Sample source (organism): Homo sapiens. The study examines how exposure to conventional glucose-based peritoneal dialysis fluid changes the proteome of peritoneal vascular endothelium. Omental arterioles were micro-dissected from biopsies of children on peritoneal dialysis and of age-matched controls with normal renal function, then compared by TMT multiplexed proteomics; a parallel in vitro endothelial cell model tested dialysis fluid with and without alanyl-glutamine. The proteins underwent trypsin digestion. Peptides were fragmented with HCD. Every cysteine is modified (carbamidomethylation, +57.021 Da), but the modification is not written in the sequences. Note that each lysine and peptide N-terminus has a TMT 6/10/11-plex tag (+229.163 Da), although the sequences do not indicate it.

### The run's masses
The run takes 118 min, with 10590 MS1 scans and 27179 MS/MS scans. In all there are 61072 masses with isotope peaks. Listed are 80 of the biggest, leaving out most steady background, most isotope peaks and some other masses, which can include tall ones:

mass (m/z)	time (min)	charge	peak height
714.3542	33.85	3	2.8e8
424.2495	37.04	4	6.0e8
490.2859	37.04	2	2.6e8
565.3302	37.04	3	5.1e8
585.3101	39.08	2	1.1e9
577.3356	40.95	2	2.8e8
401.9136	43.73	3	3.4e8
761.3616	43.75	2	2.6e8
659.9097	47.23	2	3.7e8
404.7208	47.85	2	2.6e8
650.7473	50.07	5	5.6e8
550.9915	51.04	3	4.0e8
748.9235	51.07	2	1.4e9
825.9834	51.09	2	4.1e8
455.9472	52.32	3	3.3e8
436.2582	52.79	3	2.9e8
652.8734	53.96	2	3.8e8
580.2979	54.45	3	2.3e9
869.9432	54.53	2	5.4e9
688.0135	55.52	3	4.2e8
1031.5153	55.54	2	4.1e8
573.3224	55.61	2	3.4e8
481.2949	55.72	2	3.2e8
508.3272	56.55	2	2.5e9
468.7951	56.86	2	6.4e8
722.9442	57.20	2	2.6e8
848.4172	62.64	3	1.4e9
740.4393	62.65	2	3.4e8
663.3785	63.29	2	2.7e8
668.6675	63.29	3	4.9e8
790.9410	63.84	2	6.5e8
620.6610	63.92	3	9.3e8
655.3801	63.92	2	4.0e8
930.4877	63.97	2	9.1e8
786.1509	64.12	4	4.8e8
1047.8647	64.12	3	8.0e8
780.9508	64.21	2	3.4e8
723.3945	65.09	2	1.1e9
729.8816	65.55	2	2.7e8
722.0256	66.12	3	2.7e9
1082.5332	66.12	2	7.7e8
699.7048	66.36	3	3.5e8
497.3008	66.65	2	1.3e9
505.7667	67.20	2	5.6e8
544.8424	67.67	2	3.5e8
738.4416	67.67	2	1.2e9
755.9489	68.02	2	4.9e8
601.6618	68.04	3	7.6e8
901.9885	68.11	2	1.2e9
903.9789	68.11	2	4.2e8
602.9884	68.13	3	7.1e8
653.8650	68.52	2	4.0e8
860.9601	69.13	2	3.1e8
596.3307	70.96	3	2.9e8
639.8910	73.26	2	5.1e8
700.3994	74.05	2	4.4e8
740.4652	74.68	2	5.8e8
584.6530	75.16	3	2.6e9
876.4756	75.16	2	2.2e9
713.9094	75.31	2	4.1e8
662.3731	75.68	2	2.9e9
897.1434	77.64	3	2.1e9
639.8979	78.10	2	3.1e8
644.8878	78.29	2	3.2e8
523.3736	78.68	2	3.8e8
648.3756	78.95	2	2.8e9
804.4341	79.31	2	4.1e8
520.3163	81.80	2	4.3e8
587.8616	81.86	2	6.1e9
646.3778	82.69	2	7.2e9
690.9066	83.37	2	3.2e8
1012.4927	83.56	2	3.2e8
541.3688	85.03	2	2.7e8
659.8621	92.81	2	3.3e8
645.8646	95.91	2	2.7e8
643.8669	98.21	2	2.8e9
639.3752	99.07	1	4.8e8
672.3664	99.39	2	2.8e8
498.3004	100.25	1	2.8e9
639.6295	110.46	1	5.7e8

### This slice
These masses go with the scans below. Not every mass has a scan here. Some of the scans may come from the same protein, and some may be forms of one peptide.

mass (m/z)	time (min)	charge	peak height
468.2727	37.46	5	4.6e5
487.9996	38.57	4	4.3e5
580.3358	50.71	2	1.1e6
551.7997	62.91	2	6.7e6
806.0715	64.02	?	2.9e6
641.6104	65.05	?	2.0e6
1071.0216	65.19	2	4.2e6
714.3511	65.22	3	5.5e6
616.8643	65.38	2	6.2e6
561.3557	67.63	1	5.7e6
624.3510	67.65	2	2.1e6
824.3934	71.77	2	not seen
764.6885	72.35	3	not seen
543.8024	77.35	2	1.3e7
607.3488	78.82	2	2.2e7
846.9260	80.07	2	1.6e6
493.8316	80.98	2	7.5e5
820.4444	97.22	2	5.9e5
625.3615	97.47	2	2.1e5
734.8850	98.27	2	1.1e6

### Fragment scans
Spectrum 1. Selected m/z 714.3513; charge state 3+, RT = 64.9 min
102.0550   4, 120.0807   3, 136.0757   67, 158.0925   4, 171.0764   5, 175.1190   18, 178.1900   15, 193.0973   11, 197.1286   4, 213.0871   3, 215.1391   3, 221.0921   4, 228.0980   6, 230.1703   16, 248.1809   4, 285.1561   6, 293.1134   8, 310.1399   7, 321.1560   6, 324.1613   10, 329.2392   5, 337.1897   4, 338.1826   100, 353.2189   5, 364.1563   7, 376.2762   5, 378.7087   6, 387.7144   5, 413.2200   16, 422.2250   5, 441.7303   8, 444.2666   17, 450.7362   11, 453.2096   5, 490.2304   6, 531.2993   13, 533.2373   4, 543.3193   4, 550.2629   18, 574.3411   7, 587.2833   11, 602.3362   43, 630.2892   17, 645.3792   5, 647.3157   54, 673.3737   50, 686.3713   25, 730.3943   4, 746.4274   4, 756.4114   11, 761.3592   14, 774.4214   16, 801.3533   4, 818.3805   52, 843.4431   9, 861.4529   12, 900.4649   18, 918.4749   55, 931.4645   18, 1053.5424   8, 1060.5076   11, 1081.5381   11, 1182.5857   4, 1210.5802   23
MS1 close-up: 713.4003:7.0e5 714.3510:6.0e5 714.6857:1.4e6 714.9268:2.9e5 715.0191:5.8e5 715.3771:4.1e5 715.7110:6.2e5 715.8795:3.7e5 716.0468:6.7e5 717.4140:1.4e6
Fragment ions: 175.1190 y1, 338.1826 y2, 453.2096 y3, 550.2629 y4, 647.3157 y5, 324.1613 y5^2+, 761.3592 y6, 818.3805 y7, 931.4645 y8, 1060.5076 y9, 329.2392 b1, 444.2666 b2, 531.2993 b3, 602.3362 b4, 673.3737 b5, 774.4214 b6, 861.4529 b7, 918.4749 b8, 1081.5381 b9, 1210.5802 b10, 158.0925 y1-NH3, 321.1560 y2-NH3, 533.2373 y4-NH3, 630.2892 y5-NH3, 801.3533 y7-NH3, 756.4114 b6-H2O, 843.4431 b7-H2O, 900.4649 b8-H2O, 574.3411 a4, 645.3792 a5, 746.4274 a6, 1053.5424 a9, 1182.5857 a10, 193.0973 int(GY-CO), 213.0871 int(PD), 221.0921 int(GY), 285.1561 int(IGN), 293.1134 int(YE), 310.1399 int(PPD), 102.0550 immonium E, 136.0757 immonium Y, 230.1703 intact tag
Proposed peptide: VDSAATSGYEIGNPPDYR, secure
Protein: Low molecular weight phosphotyrosine protein phosphatase (ACP1, P24666)

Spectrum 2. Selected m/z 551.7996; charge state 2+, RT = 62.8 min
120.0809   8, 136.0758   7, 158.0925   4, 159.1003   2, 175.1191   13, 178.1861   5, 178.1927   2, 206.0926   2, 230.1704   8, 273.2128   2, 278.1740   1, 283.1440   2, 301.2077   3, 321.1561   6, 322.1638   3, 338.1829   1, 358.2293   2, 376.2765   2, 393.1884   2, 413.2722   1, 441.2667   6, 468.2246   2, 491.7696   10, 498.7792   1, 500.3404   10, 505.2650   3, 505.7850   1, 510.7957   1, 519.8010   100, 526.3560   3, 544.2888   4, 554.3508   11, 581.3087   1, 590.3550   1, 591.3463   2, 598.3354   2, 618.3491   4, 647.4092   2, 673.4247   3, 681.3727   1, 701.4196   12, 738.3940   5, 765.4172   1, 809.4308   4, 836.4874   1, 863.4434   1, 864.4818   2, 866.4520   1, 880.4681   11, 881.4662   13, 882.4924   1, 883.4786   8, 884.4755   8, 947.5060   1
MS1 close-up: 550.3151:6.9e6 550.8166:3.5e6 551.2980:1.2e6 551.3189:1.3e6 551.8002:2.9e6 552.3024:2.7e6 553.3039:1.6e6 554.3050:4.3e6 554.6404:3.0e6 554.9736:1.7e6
Fragment ions: 175.1191 y1, 338.1829 y2, 598.3354 y4, 301.2077 b1, 358.2293 b2, 505.2650 b3, 618.3491 b4, 765.4172 b5, 158.0925 y1-NH3, 321.1561 y2-NH3, 468.2246 y3-NH3, 581.3087 y4-NH3, 681.3727 y5-CH4SO, 738.3940 y6-CH4SO, 393.1884 y6-NH3^2+, 441.2667 b3-CH4SO, 554.3508 b4-CH4SO, 701.4196 b5-CH4SO, 864.4818 b6-CH4SO, 273.2128 a1, 590.3550 a4, 519.8010 prec-CH4SO^2+, 120.0809 immonium F, 136.0758 immonium Y, 230.1704 intact tag
Proposed peptide: AGM(ox)IFYR, secure
Protein: Serine hydroxymethyltransferase, cytosolic (SHMT1, P34896)

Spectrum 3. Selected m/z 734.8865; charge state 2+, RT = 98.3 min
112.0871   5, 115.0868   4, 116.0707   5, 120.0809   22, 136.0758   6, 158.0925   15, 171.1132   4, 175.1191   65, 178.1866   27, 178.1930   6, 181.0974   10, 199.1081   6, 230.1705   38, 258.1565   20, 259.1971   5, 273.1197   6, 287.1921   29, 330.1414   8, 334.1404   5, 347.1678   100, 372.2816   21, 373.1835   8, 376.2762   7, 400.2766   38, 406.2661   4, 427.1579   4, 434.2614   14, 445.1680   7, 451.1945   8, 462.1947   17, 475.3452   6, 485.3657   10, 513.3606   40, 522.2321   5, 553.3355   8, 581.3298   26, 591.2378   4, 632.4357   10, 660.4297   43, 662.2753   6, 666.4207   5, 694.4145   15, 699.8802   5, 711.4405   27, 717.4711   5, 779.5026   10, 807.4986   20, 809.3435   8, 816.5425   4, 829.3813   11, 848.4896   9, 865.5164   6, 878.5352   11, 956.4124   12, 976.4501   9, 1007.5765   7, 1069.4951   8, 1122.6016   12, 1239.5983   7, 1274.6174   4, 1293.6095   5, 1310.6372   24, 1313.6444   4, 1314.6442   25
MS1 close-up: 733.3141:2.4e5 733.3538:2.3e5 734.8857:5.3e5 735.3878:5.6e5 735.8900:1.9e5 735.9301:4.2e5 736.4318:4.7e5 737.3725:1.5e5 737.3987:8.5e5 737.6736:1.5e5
Fragment ions: 175.1191 y1, 347.1678 y3, 462.1947 y4, 591.2378 y5, 662.2753 y6, 809.3435 y7, 956.4124 y8, 1069.4951 y9, 287.1921 b1, 400.2766 b2, 513.3606 b3, 660.4297 b4, 807.4986 b5, 878.5352 b6, 1007.5765 b7, 1122.6016 b8, 158.0925 y1-NH3, 273.1197 y2-NH3, 330.1414 y3-NH3, 445.1680 y4-NH3, 259.1971 a1, 372.2816 a2, 485.3657 a3, 632.4357 a4, 779.5026 a5, 112.0871 immonium R-NH3, 120.0809 immonium F, 230.1705 intact tag
Proposed peptide: GLLFFAEN(deam)GDR, secure
Protein: Laminin subunit alpha-3 (LAMA3, Q16787)

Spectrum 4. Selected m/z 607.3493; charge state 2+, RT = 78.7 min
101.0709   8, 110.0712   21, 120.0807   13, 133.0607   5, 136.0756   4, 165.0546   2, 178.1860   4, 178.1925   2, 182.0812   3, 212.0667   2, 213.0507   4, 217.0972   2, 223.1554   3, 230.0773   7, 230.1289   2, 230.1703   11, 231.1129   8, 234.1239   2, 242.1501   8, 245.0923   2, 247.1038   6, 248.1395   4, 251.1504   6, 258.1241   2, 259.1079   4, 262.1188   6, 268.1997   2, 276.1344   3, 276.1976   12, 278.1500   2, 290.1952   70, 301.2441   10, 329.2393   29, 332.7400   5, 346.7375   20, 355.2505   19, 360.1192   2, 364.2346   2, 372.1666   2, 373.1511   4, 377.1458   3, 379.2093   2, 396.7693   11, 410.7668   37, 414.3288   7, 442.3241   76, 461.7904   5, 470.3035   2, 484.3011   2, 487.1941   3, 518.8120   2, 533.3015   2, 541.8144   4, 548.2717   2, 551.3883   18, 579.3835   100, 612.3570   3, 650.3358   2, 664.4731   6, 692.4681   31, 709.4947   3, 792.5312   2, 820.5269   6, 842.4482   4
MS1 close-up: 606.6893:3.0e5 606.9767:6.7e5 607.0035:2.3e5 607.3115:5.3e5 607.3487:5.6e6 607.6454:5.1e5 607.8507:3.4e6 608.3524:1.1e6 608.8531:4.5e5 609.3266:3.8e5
Fragment ions: 133.0607 y1, 247.1038 y2, 329.2393 b1, 442.3241 b2, 579.3835 b3, 692.4681 b4, 346.7375 b4^2+, 820.5269 b5, 410.7668 b5^2+, 484.3011 b6^2+, 230.0773 y2-NH3, 377.1458 y3-NH3, 301.2441 a1, 414.3288 a2, 551.3883 a3, 664.4731 a4, 792.5312 a5, 223.1554 int(IH-CO), 234.1239 int(FN-CO), 242.1501 int(LQ), 248.1395 int(QF-CO), 251.1504 int(IH), 262.1188 int(FN), 276.1344 int(QF), 364.2346 int(IHL), 379.2093 int(HLQ), 101.0709 immonium Q, 110.0712 immonium H, 120.0807 immonium F, 230.1703 intact tag
Proposed peptide: VIHLQFNN, secure
Protein: Mimecan (OGN, P20774)

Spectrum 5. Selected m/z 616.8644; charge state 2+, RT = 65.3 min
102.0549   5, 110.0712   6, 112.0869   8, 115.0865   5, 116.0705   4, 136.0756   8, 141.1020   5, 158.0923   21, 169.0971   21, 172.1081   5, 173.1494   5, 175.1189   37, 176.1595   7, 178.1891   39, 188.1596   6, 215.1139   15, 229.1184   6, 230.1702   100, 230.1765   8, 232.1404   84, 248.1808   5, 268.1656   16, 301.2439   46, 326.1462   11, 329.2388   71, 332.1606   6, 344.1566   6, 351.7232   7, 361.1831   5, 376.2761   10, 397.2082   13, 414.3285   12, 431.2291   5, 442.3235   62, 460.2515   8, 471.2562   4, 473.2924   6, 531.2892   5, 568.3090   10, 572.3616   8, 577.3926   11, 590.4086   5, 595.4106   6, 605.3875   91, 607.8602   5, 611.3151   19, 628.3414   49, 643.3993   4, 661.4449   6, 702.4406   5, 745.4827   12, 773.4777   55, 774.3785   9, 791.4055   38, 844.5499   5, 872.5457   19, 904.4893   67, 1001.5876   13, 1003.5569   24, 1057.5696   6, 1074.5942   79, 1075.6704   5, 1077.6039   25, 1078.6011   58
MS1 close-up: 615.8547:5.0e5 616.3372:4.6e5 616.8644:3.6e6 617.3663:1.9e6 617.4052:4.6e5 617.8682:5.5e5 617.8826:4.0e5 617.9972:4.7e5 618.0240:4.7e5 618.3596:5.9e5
Fragment ions: 175.1189 y1, 232.1404 y2, 361.1831 y3, 460.2515 y4, 531.2892 y5, 628.3414 y6, 791.4055 y7, 904.4893 y8, 329.2388 b1, 442.3235 b2, 605.3875 b3, 702.4406 b4, 773.4777 b5, 872.5457 b6, 1001.5876 b7, 158.0923 y1-NH3, 215.1139 y2-NH3, 344.1566 y3-NH3, 611.3151 y6-NH3, 774.3785 y7-NH3, 301.2439 a1, 414.3285 a2, 577.3926 a3, 745.4827 a5, 844.5499 a6, 607.8602 prec-H2O^2+, 141.1020 int(PA-CO), 169.0971 int(PA), 229.1184 int(VE), 268.1656 int(PAV), 332.1606 int(YPA), 397.2082 int(PAVE), 431.2291 int(YPAV), 102.0549 immonium E, 112.0869 immonium R-NH3, 136.0756 immonium Y, 230.1702 intact tag
Proposed peptide: VIYPAVEGR, secure
Protein: 5'-nucleotidase (NT5E, P21589)

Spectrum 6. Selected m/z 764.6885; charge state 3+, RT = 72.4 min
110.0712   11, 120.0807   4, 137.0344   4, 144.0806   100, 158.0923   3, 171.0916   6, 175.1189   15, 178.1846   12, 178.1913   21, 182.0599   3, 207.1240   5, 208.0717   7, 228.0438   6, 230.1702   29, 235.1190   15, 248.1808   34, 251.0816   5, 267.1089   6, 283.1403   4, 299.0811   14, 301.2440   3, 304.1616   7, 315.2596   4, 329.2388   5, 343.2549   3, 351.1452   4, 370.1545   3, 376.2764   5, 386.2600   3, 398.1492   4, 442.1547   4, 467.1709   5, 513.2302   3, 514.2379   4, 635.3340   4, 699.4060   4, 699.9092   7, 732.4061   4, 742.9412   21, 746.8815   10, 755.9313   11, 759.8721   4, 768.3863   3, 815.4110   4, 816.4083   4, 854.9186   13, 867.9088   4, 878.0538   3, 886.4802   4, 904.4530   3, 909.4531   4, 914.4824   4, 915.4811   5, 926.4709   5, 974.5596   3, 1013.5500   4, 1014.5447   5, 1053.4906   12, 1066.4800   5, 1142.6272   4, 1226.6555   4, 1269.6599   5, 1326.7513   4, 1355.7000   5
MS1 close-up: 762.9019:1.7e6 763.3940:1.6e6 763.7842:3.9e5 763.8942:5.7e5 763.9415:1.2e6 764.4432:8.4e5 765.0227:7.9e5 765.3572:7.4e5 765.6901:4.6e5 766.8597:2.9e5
Fragment ions: no ion series assigned
Proposed peptide: unassigned

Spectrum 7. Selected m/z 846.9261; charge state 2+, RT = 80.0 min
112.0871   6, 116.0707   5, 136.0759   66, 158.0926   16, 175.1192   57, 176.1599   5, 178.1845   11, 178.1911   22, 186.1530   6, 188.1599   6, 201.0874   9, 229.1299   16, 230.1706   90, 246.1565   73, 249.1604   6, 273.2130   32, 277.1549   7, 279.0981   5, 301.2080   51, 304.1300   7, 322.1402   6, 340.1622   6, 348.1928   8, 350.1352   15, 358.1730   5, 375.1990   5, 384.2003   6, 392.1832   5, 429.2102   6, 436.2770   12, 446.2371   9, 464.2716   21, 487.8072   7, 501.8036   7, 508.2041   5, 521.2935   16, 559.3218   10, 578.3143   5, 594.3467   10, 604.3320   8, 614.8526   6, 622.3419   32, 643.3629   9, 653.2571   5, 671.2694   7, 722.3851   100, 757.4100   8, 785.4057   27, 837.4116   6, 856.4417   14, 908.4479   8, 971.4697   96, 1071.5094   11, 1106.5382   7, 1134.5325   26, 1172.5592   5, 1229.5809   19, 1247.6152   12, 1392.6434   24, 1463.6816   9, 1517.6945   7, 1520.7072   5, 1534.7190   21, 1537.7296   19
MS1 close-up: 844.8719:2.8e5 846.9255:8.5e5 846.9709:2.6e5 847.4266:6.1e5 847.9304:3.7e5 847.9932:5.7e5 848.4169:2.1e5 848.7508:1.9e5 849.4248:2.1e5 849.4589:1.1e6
Fragment ions: 175.1192 y1, 246.1565 y2, 375.1990 y3, 446.2371 y4, 559.3218 y5, 722.3851 y6, 837.4116 y7, 908.4479 y8, 1071.5094 y9, 1172.5592 y10, 1229.5809 y11, 1392.6434 y12, 301.2080 b1, 464.2716 b2, 521.2935 b3, 622.3419 b4, 785.4057 b5, 856.4417 b6, 971.4697 b7, 1134.5325 b8, 1247.6152 b9, 158.0926 y1-NH3, 229.1299 y2-NH3, 358.1730 y3-NH3, 429.2102 y4-NH3, 604.3320 b4-H2O, 273.2130 a1, 436.2770 a2, 594.3467 a4, 757.4100 a5, 1106.5382 a8, 201.0874 int(AE), 249.1604 int(YL-CO), 277.1549 int(YL), 279.0981 int(DY), 304.1300 int(YGT-H2O), 322.1402 int(YGT), 348.1928 int(YLA), 350.1352 int(YAD), 392.1832 int(DYL), 112.0871 immonium R-NH3, 136.0759 immonium Y, 230.1706 intact tag
Proposed peptide: AYGTYADYLAEAR, secure
Protein: COP9 signalosome complex subunit 7a (COPS7A, Q9UBW8)

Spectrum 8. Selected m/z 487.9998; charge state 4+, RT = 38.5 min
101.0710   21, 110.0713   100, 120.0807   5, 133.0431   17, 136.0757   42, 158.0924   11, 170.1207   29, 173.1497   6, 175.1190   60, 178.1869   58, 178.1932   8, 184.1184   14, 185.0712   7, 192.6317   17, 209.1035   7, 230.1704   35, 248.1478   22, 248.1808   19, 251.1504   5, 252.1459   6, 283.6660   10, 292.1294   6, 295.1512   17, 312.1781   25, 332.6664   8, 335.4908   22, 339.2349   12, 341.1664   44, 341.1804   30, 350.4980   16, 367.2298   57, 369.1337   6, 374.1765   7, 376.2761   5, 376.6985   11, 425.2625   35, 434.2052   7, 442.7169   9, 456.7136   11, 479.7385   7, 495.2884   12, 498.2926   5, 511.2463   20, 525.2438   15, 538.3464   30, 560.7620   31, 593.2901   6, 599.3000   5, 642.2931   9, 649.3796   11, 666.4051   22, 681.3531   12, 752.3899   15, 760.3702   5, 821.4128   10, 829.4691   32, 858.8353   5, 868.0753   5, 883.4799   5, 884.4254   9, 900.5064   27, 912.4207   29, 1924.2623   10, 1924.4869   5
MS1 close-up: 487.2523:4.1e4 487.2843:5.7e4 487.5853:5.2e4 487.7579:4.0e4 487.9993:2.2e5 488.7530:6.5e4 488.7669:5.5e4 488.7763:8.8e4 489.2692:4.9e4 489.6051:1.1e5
Fragment ions: 175.1190 y1, 312.1781 y2, 425.2625 y3, 538.3464 y4, 666.4051 y5, 829.4691 y6, 900.5064 y7, 599.3000 y9^2+, 367.2298 b1, 184.1184 b1^2+, 495.2884 b2, 248.1478 b2^2+, 283.6660 b3^2+, 681.3531 b4, 341.1804 b4^2+, 752.3899 b5, 376.6985 b5^2+, 912.4207 b6, 456.7136 b6^2+, 525.2438 b7^2+, 350.4980 b7^3+, 560.7620 b8^2+, 374.1765 b8^3+, 642.2931 b9^2+, 158.0924 y1-NH3, 295.1512 y2-NH3, 649.3796 y5-NH3, 883.4799 y7-NH3, 332.6664 b4-NH3^2+, 339.2349 a1, 884.4254 a6, 209.1035 int(HA), 251.1504 int(IH), 292.1294 int(YQ), 369.1337 int(ACH), 101.0710 immonium Q, 110.0713 immonium H, 133.0431 immonium C(cam), 136.0757 immonium Y, 230.1704 intact tag
Proposed peptide: HQADACHAYQIIHR, secure
Protein: Legumain (LGMN, Q99538)

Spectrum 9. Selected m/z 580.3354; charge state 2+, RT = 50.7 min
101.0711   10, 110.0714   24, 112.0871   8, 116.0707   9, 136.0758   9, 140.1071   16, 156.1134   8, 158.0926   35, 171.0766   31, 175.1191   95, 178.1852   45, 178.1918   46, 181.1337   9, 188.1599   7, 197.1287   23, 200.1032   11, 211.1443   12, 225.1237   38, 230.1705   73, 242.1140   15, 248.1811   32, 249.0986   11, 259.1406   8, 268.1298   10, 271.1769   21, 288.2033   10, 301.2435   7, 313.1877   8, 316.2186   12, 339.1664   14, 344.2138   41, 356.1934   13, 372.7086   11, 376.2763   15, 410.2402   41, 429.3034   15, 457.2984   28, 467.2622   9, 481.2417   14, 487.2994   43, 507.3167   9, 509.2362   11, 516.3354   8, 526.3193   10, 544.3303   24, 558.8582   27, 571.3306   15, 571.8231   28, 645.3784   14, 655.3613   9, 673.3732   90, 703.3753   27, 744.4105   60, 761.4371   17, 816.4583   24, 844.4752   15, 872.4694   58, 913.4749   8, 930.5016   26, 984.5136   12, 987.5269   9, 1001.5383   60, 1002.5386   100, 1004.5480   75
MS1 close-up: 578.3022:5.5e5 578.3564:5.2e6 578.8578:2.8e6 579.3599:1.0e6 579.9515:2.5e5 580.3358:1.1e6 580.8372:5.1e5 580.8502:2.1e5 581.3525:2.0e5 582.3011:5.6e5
Fragment ions: 175.1191 y1, 288.2033 y2, 487.2994 y4, 703.3753 y6, 816.4583 y7, 344.2138 b1, 457.2984 b2, 544.3303 b3, 673.3732 b4, 744.4105 b5, 872.4694 b6, 158.0926 y1-NH3, 271.1769 y2-NH3, 526.3193 b3-H2O, 655.3613 b4-H2O, 316.2186 a1, 429.3034 a2, 516.3354 a3, 645.3784 a4, 844.4752 a6, 571.3306 prec-H2O^2+, 571.8231 prec-NH3^2+, 200.1032 int(AQ), 313.1877 int(AQL), 101.0711 immonium Q, 112.0871 immonium R-NH3, 230.1705 intact tag
Proposed peptide: NLSEAQLR, secure
Protein: Calmodulin-like protein 5 (CALML5, Q9NZT1), a common contaminant

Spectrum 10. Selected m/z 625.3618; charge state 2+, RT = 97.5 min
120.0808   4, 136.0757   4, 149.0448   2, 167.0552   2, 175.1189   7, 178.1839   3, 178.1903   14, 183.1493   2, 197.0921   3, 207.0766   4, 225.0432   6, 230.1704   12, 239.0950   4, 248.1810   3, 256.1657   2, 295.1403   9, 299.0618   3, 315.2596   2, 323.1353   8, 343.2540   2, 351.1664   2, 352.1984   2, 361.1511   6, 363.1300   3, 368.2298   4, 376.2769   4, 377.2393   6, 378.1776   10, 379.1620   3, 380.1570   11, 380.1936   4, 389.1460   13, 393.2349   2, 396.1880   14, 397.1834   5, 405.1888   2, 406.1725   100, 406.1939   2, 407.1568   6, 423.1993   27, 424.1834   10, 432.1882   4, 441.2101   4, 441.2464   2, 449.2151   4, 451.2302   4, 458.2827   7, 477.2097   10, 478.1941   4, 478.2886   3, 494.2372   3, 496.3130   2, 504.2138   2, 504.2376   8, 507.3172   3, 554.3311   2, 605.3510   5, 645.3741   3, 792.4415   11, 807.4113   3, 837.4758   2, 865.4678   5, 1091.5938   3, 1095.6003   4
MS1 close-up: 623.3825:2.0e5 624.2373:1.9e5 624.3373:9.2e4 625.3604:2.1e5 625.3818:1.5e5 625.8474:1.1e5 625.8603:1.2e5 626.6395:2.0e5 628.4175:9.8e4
Fragment ions: 175.1189 y1, 645.3741 y5, 792.4415 y6, 343.2540 b1, 458.2827 b2, 605.3510 b3, 865.4678 b5, 368.2298 y3-NH3, 315.2596 a1, 837.4758 a5, 120.0808 immonium F, 136.0757 immonium Y, 230.1704 intact tag
Proposed peptide: LDFPYPLR, probable
Protein: Neurogenic locus notch homolog protein 3 (NOTCH3, Q9UM47)

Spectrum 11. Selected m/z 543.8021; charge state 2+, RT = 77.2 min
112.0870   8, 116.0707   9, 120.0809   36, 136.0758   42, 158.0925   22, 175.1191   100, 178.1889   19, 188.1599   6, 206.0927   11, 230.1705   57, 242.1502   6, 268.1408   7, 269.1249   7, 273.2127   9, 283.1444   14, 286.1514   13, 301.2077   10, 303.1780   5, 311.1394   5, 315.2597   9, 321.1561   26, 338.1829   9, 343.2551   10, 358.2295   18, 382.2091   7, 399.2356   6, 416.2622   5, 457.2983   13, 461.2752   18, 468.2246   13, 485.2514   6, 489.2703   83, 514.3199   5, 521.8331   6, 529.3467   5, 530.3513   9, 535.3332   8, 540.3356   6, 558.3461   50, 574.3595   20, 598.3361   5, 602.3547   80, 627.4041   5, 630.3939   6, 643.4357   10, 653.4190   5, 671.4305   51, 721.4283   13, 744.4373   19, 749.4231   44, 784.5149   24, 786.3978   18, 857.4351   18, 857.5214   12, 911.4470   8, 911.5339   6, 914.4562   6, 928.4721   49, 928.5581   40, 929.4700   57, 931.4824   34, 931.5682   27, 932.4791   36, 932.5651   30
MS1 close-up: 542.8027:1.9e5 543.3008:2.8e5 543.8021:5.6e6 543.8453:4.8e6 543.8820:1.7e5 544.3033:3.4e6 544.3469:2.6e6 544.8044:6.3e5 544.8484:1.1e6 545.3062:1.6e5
Against scan 2, this peptide measures about 16.00 Da lighter. Shared peaks include that scan's b1, b2, y1, y2 and y4. Moved by the same mass: that scan's b3 to 489.2703, b4 to 602.3547, b5 to 749.4231.
Fragment ions: 175.1191 y1, 338.1829 y2, 485.2514 y3, 598.3361 y4, 786.3978 y6, 301.2077 b1, 358.2295 b2, 489.2703 b3, 602.3547 b4, 749.4231 b5, 158.0925 y1-NH3, 321.1561 y2-NH3, 468.2246 y3-NH3, 273.2127 a1, 461.2752 a3, 574.3595 a4, 721.4283 a5, 283.1444 int(FY-CO), 311.1394 int(FY), 112.0870 immonium R-NH3, 120.0809 immonium F, 136.0758 immonium Y, 230.1705 intact tag
Proposed peptide: AGMIFYR, secure
Protein: Serine hydroxymethyltransferase, cytosolic (SHMT1, P34896)

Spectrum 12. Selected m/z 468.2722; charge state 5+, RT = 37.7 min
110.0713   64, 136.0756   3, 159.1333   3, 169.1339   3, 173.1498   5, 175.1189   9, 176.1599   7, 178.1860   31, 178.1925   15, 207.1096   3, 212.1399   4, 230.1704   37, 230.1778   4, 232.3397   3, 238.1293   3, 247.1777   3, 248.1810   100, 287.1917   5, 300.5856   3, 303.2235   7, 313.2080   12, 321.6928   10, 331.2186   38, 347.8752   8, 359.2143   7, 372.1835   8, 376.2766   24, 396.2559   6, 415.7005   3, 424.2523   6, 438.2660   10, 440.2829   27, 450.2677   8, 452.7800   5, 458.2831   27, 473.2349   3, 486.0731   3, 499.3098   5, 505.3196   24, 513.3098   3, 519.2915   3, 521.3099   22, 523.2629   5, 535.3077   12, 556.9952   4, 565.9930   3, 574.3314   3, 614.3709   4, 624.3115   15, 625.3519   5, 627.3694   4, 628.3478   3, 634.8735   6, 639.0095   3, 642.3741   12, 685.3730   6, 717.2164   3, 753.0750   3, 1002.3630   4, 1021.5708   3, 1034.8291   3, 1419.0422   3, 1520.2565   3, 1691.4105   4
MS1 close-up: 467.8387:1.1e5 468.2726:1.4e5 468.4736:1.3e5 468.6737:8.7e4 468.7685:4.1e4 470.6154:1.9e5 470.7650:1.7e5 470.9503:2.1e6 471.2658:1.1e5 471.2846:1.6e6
Fragment ions: no ion series assigned
Proposed peptide: no reliable match

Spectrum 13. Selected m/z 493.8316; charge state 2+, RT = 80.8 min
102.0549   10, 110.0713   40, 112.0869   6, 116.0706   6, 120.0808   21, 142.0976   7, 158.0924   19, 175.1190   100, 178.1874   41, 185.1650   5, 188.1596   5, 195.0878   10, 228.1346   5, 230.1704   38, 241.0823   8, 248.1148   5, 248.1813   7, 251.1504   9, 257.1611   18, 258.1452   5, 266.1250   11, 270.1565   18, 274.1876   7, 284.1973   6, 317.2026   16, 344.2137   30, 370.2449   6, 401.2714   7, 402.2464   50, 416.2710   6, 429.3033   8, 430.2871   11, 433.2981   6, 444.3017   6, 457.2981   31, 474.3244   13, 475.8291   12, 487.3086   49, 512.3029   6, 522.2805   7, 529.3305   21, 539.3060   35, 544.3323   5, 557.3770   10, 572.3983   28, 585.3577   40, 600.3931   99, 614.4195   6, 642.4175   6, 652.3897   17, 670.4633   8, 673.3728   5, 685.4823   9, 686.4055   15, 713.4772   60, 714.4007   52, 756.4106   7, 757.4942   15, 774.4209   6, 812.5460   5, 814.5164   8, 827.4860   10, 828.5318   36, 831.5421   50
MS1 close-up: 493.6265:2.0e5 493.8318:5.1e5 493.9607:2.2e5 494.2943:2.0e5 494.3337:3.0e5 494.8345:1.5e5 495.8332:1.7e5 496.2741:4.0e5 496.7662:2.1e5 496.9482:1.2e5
Fragment ions: 175.1190 y1, 274.1876 y2, 557.3770 y5, 670.4633 y6, 317.2026 b1, 430.2871 b2, 487.3086 b3, 600.3931 b4, 713.4772 b5, 812.5460 b6, 158.0924 y1-NH3, 257.1611 y2-NH3, 370.2449 y3-NH3, 572.3983 a4, 685.4823 a5, 284.1973 int(LGL), 112.0869 immonium R-NH3, 230.1704 intact tag
Proposed peptide: SLGLLVR, uncertain; else SLGILVR, uncertain
Protein: Glutamate receptor ionotropic, NMDA 3A (GRIN3A, Q8TCU5) (or a close relative)

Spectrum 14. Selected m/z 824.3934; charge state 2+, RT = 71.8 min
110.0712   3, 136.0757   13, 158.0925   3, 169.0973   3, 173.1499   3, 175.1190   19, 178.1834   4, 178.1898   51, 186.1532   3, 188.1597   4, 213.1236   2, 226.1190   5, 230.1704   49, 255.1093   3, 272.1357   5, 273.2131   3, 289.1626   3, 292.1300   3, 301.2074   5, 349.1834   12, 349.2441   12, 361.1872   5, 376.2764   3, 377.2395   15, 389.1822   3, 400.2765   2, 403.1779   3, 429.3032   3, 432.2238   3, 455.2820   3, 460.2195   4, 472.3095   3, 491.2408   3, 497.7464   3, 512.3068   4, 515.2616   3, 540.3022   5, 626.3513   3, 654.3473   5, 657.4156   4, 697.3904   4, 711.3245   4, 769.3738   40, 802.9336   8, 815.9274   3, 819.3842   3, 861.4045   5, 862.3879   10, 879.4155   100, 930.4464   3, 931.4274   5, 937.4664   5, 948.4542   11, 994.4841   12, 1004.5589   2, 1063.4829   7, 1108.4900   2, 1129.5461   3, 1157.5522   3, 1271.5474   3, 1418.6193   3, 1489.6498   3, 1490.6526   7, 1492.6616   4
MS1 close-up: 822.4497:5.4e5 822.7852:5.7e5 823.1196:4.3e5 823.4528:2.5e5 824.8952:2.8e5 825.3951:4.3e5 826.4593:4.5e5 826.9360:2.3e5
Fragment ions: 175.1190 y1, 289.1626 y2, 491.2408 y4, 711.3245 y6, 879.4155 y8, 1108.4900 y10, 1271.5474 y11, 377.2395 b1, 540.3022 b2, 654.3473 b3, 769.3738 b4, 937.4664 b6, 994.4841 b7, 1157.5522 b8, 158.0925 y1-NH3, 272.1357 y2-NH3, 403.1779 y3-NH3, 862.3879 y8-NH3, 349.2441 a1, 512.3068 a2, 626.3513 a3, 169.0973 int(PA), 226.1190 int(PAG), 292.1300 int(AGY), 389.1822 int(PAGY), 460.2195 int(PAGYA), 136.0757 immonium Y, 230.1704 intact tag
Proposed peptide: FYNDPAGYAMNR, secure
Protein: E3 ubiquitin-protein ligase MYCBP2 (MYCBP2, O75592)

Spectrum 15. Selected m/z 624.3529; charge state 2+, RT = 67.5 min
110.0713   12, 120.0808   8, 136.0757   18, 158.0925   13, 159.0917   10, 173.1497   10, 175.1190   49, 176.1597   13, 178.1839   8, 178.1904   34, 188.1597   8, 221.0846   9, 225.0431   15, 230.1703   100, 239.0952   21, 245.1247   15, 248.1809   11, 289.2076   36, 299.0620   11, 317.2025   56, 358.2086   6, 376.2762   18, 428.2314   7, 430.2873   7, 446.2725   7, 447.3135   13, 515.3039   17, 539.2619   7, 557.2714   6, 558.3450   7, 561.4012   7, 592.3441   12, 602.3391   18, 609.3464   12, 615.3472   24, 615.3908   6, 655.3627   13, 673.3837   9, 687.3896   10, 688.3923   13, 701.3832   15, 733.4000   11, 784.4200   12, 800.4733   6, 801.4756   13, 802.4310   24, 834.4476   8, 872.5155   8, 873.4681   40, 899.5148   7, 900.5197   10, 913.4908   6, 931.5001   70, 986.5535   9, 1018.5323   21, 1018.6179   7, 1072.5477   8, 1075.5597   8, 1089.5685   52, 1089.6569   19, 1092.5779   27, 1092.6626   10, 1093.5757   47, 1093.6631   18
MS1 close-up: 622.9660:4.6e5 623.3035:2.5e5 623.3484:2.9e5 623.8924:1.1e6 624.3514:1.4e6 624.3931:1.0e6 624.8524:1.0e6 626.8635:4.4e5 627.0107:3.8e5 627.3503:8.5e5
Fragment ions: 175.1190 y1, 446.2725 y4, 733.4000 y6, 834.4476 y7, 931.5001 y8, 317.2025 b1, 515.3039 b3, 701.3832 b4, 802.4310 b5, 873.4681 b6, 986.5535 b7, 158.0925 y1-NH3, 245.1247 y2-NH3, 358.2086 y3-NH3, 913.4908 y8-H2O, 784.4200 b5-H2O, 289.2076 a1, 673.3837 a4, 615.3472 prec-H2O^2+, 557.2714 int(PTWTA), 159.0917 immonium W, 230.1703 intact tag
Proposed peptide: SPTWTALSR, secure
Protein: Sodium/potassium-transporting ATPase subunit alpha-2 (ATP1A2, P50993)

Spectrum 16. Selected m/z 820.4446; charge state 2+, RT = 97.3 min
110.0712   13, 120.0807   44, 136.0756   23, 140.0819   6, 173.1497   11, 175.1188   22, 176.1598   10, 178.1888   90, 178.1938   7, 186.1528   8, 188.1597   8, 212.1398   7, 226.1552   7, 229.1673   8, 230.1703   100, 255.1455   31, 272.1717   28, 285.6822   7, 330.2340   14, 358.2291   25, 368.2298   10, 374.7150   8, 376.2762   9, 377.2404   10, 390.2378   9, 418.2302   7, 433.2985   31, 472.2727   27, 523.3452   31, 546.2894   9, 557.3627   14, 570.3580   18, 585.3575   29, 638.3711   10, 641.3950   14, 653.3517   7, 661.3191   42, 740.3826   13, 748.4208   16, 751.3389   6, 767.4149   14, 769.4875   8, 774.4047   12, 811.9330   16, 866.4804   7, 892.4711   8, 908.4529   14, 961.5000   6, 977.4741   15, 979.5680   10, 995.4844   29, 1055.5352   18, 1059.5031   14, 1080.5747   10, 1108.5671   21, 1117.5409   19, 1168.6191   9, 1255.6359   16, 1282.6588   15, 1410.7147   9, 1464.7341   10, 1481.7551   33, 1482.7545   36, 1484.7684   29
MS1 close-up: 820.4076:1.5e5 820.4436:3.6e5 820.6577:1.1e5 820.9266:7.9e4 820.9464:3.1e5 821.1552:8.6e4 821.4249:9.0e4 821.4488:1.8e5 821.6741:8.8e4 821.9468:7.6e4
Fragment ions: 175.1188 y1, 272.1717 y2, 892.4711 y7, 1055.5352 y8, 1168.6191 y9, 1282.6588 y10, 358.2291 b1, 472.2727 b2, 585.3575 b3, 748.4208 b4, 908.4529 b5, 995.4844 b6, 1108.5671 b7, 1255.6359 b8, 255.1455 y2-NH3, 368.2298 y3-NH3, 977.4741 b6-H2O, 330.2340 a1, 557.3627 a3, 1080.5747 a7, 811.9330 prec-NH3^2+, 120.0807 immonium F, 136.0756 immonium Y, 230.1703 intact tag
Proposed peptide: QNIYCSLFLPR, secure
Protein: Coiled-coil domain-containing protein 127 (CCDC127, Q96BQ5)

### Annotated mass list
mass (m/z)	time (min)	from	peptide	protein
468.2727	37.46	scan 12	unlabelled	-
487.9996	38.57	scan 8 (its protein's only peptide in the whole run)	HQADACHAYQIIHR	LGMN (rests on one peptide)
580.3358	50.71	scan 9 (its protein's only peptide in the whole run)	NLSEAQLR	CALML5, a contaminant (rests on one peptide)
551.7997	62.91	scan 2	AGM(ox)IFYR	SHMT1
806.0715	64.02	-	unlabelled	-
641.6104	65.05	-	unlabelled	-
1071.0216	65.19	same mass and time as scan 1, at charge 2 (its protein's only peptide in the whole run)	VDSAATSGYEIGNPPDYR	ACP1 (rests on one peptide)
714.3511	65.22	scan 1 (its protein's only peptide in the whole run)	VDSAATSGYEIGNPPDYR	ACP1 (rests on one peptide)
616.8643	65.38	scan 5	VIYPAVEGR	NT5E
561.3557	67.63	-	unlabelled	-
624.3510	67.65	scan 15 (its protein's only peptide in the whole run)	SPTWTALSR	ATP1A2 (rests on one peptide)
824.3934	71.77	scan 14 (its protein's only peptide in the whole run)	FYNDPAGYAMNR	MYCBP2 (rests on one peptide)
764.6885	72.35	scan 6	unlabelled	-
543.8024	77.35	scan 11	AGMIFYR	SHMT1
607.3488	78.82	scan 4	VIHLQFNN	OGN
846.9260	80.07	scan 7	AYGTYADYLAEAR	COPS7A
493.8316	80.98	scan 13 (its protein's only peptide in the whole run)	SLGLLVR (I or L uncertain)	GRIN3A (or a close relative) (rests on one peptide)
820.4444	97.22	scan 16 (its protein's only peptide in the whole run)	QNIYCSLFLPR	CCDC127 (rests on one peptide)
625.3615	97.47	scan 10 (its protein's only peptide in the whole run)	LDFPYPLR	NOTCH3 (rests on one peptide)
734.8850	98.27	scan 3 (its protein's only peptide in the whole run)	GLLFFAEN(deam)GDR	LAMA3 (rests on one peptide)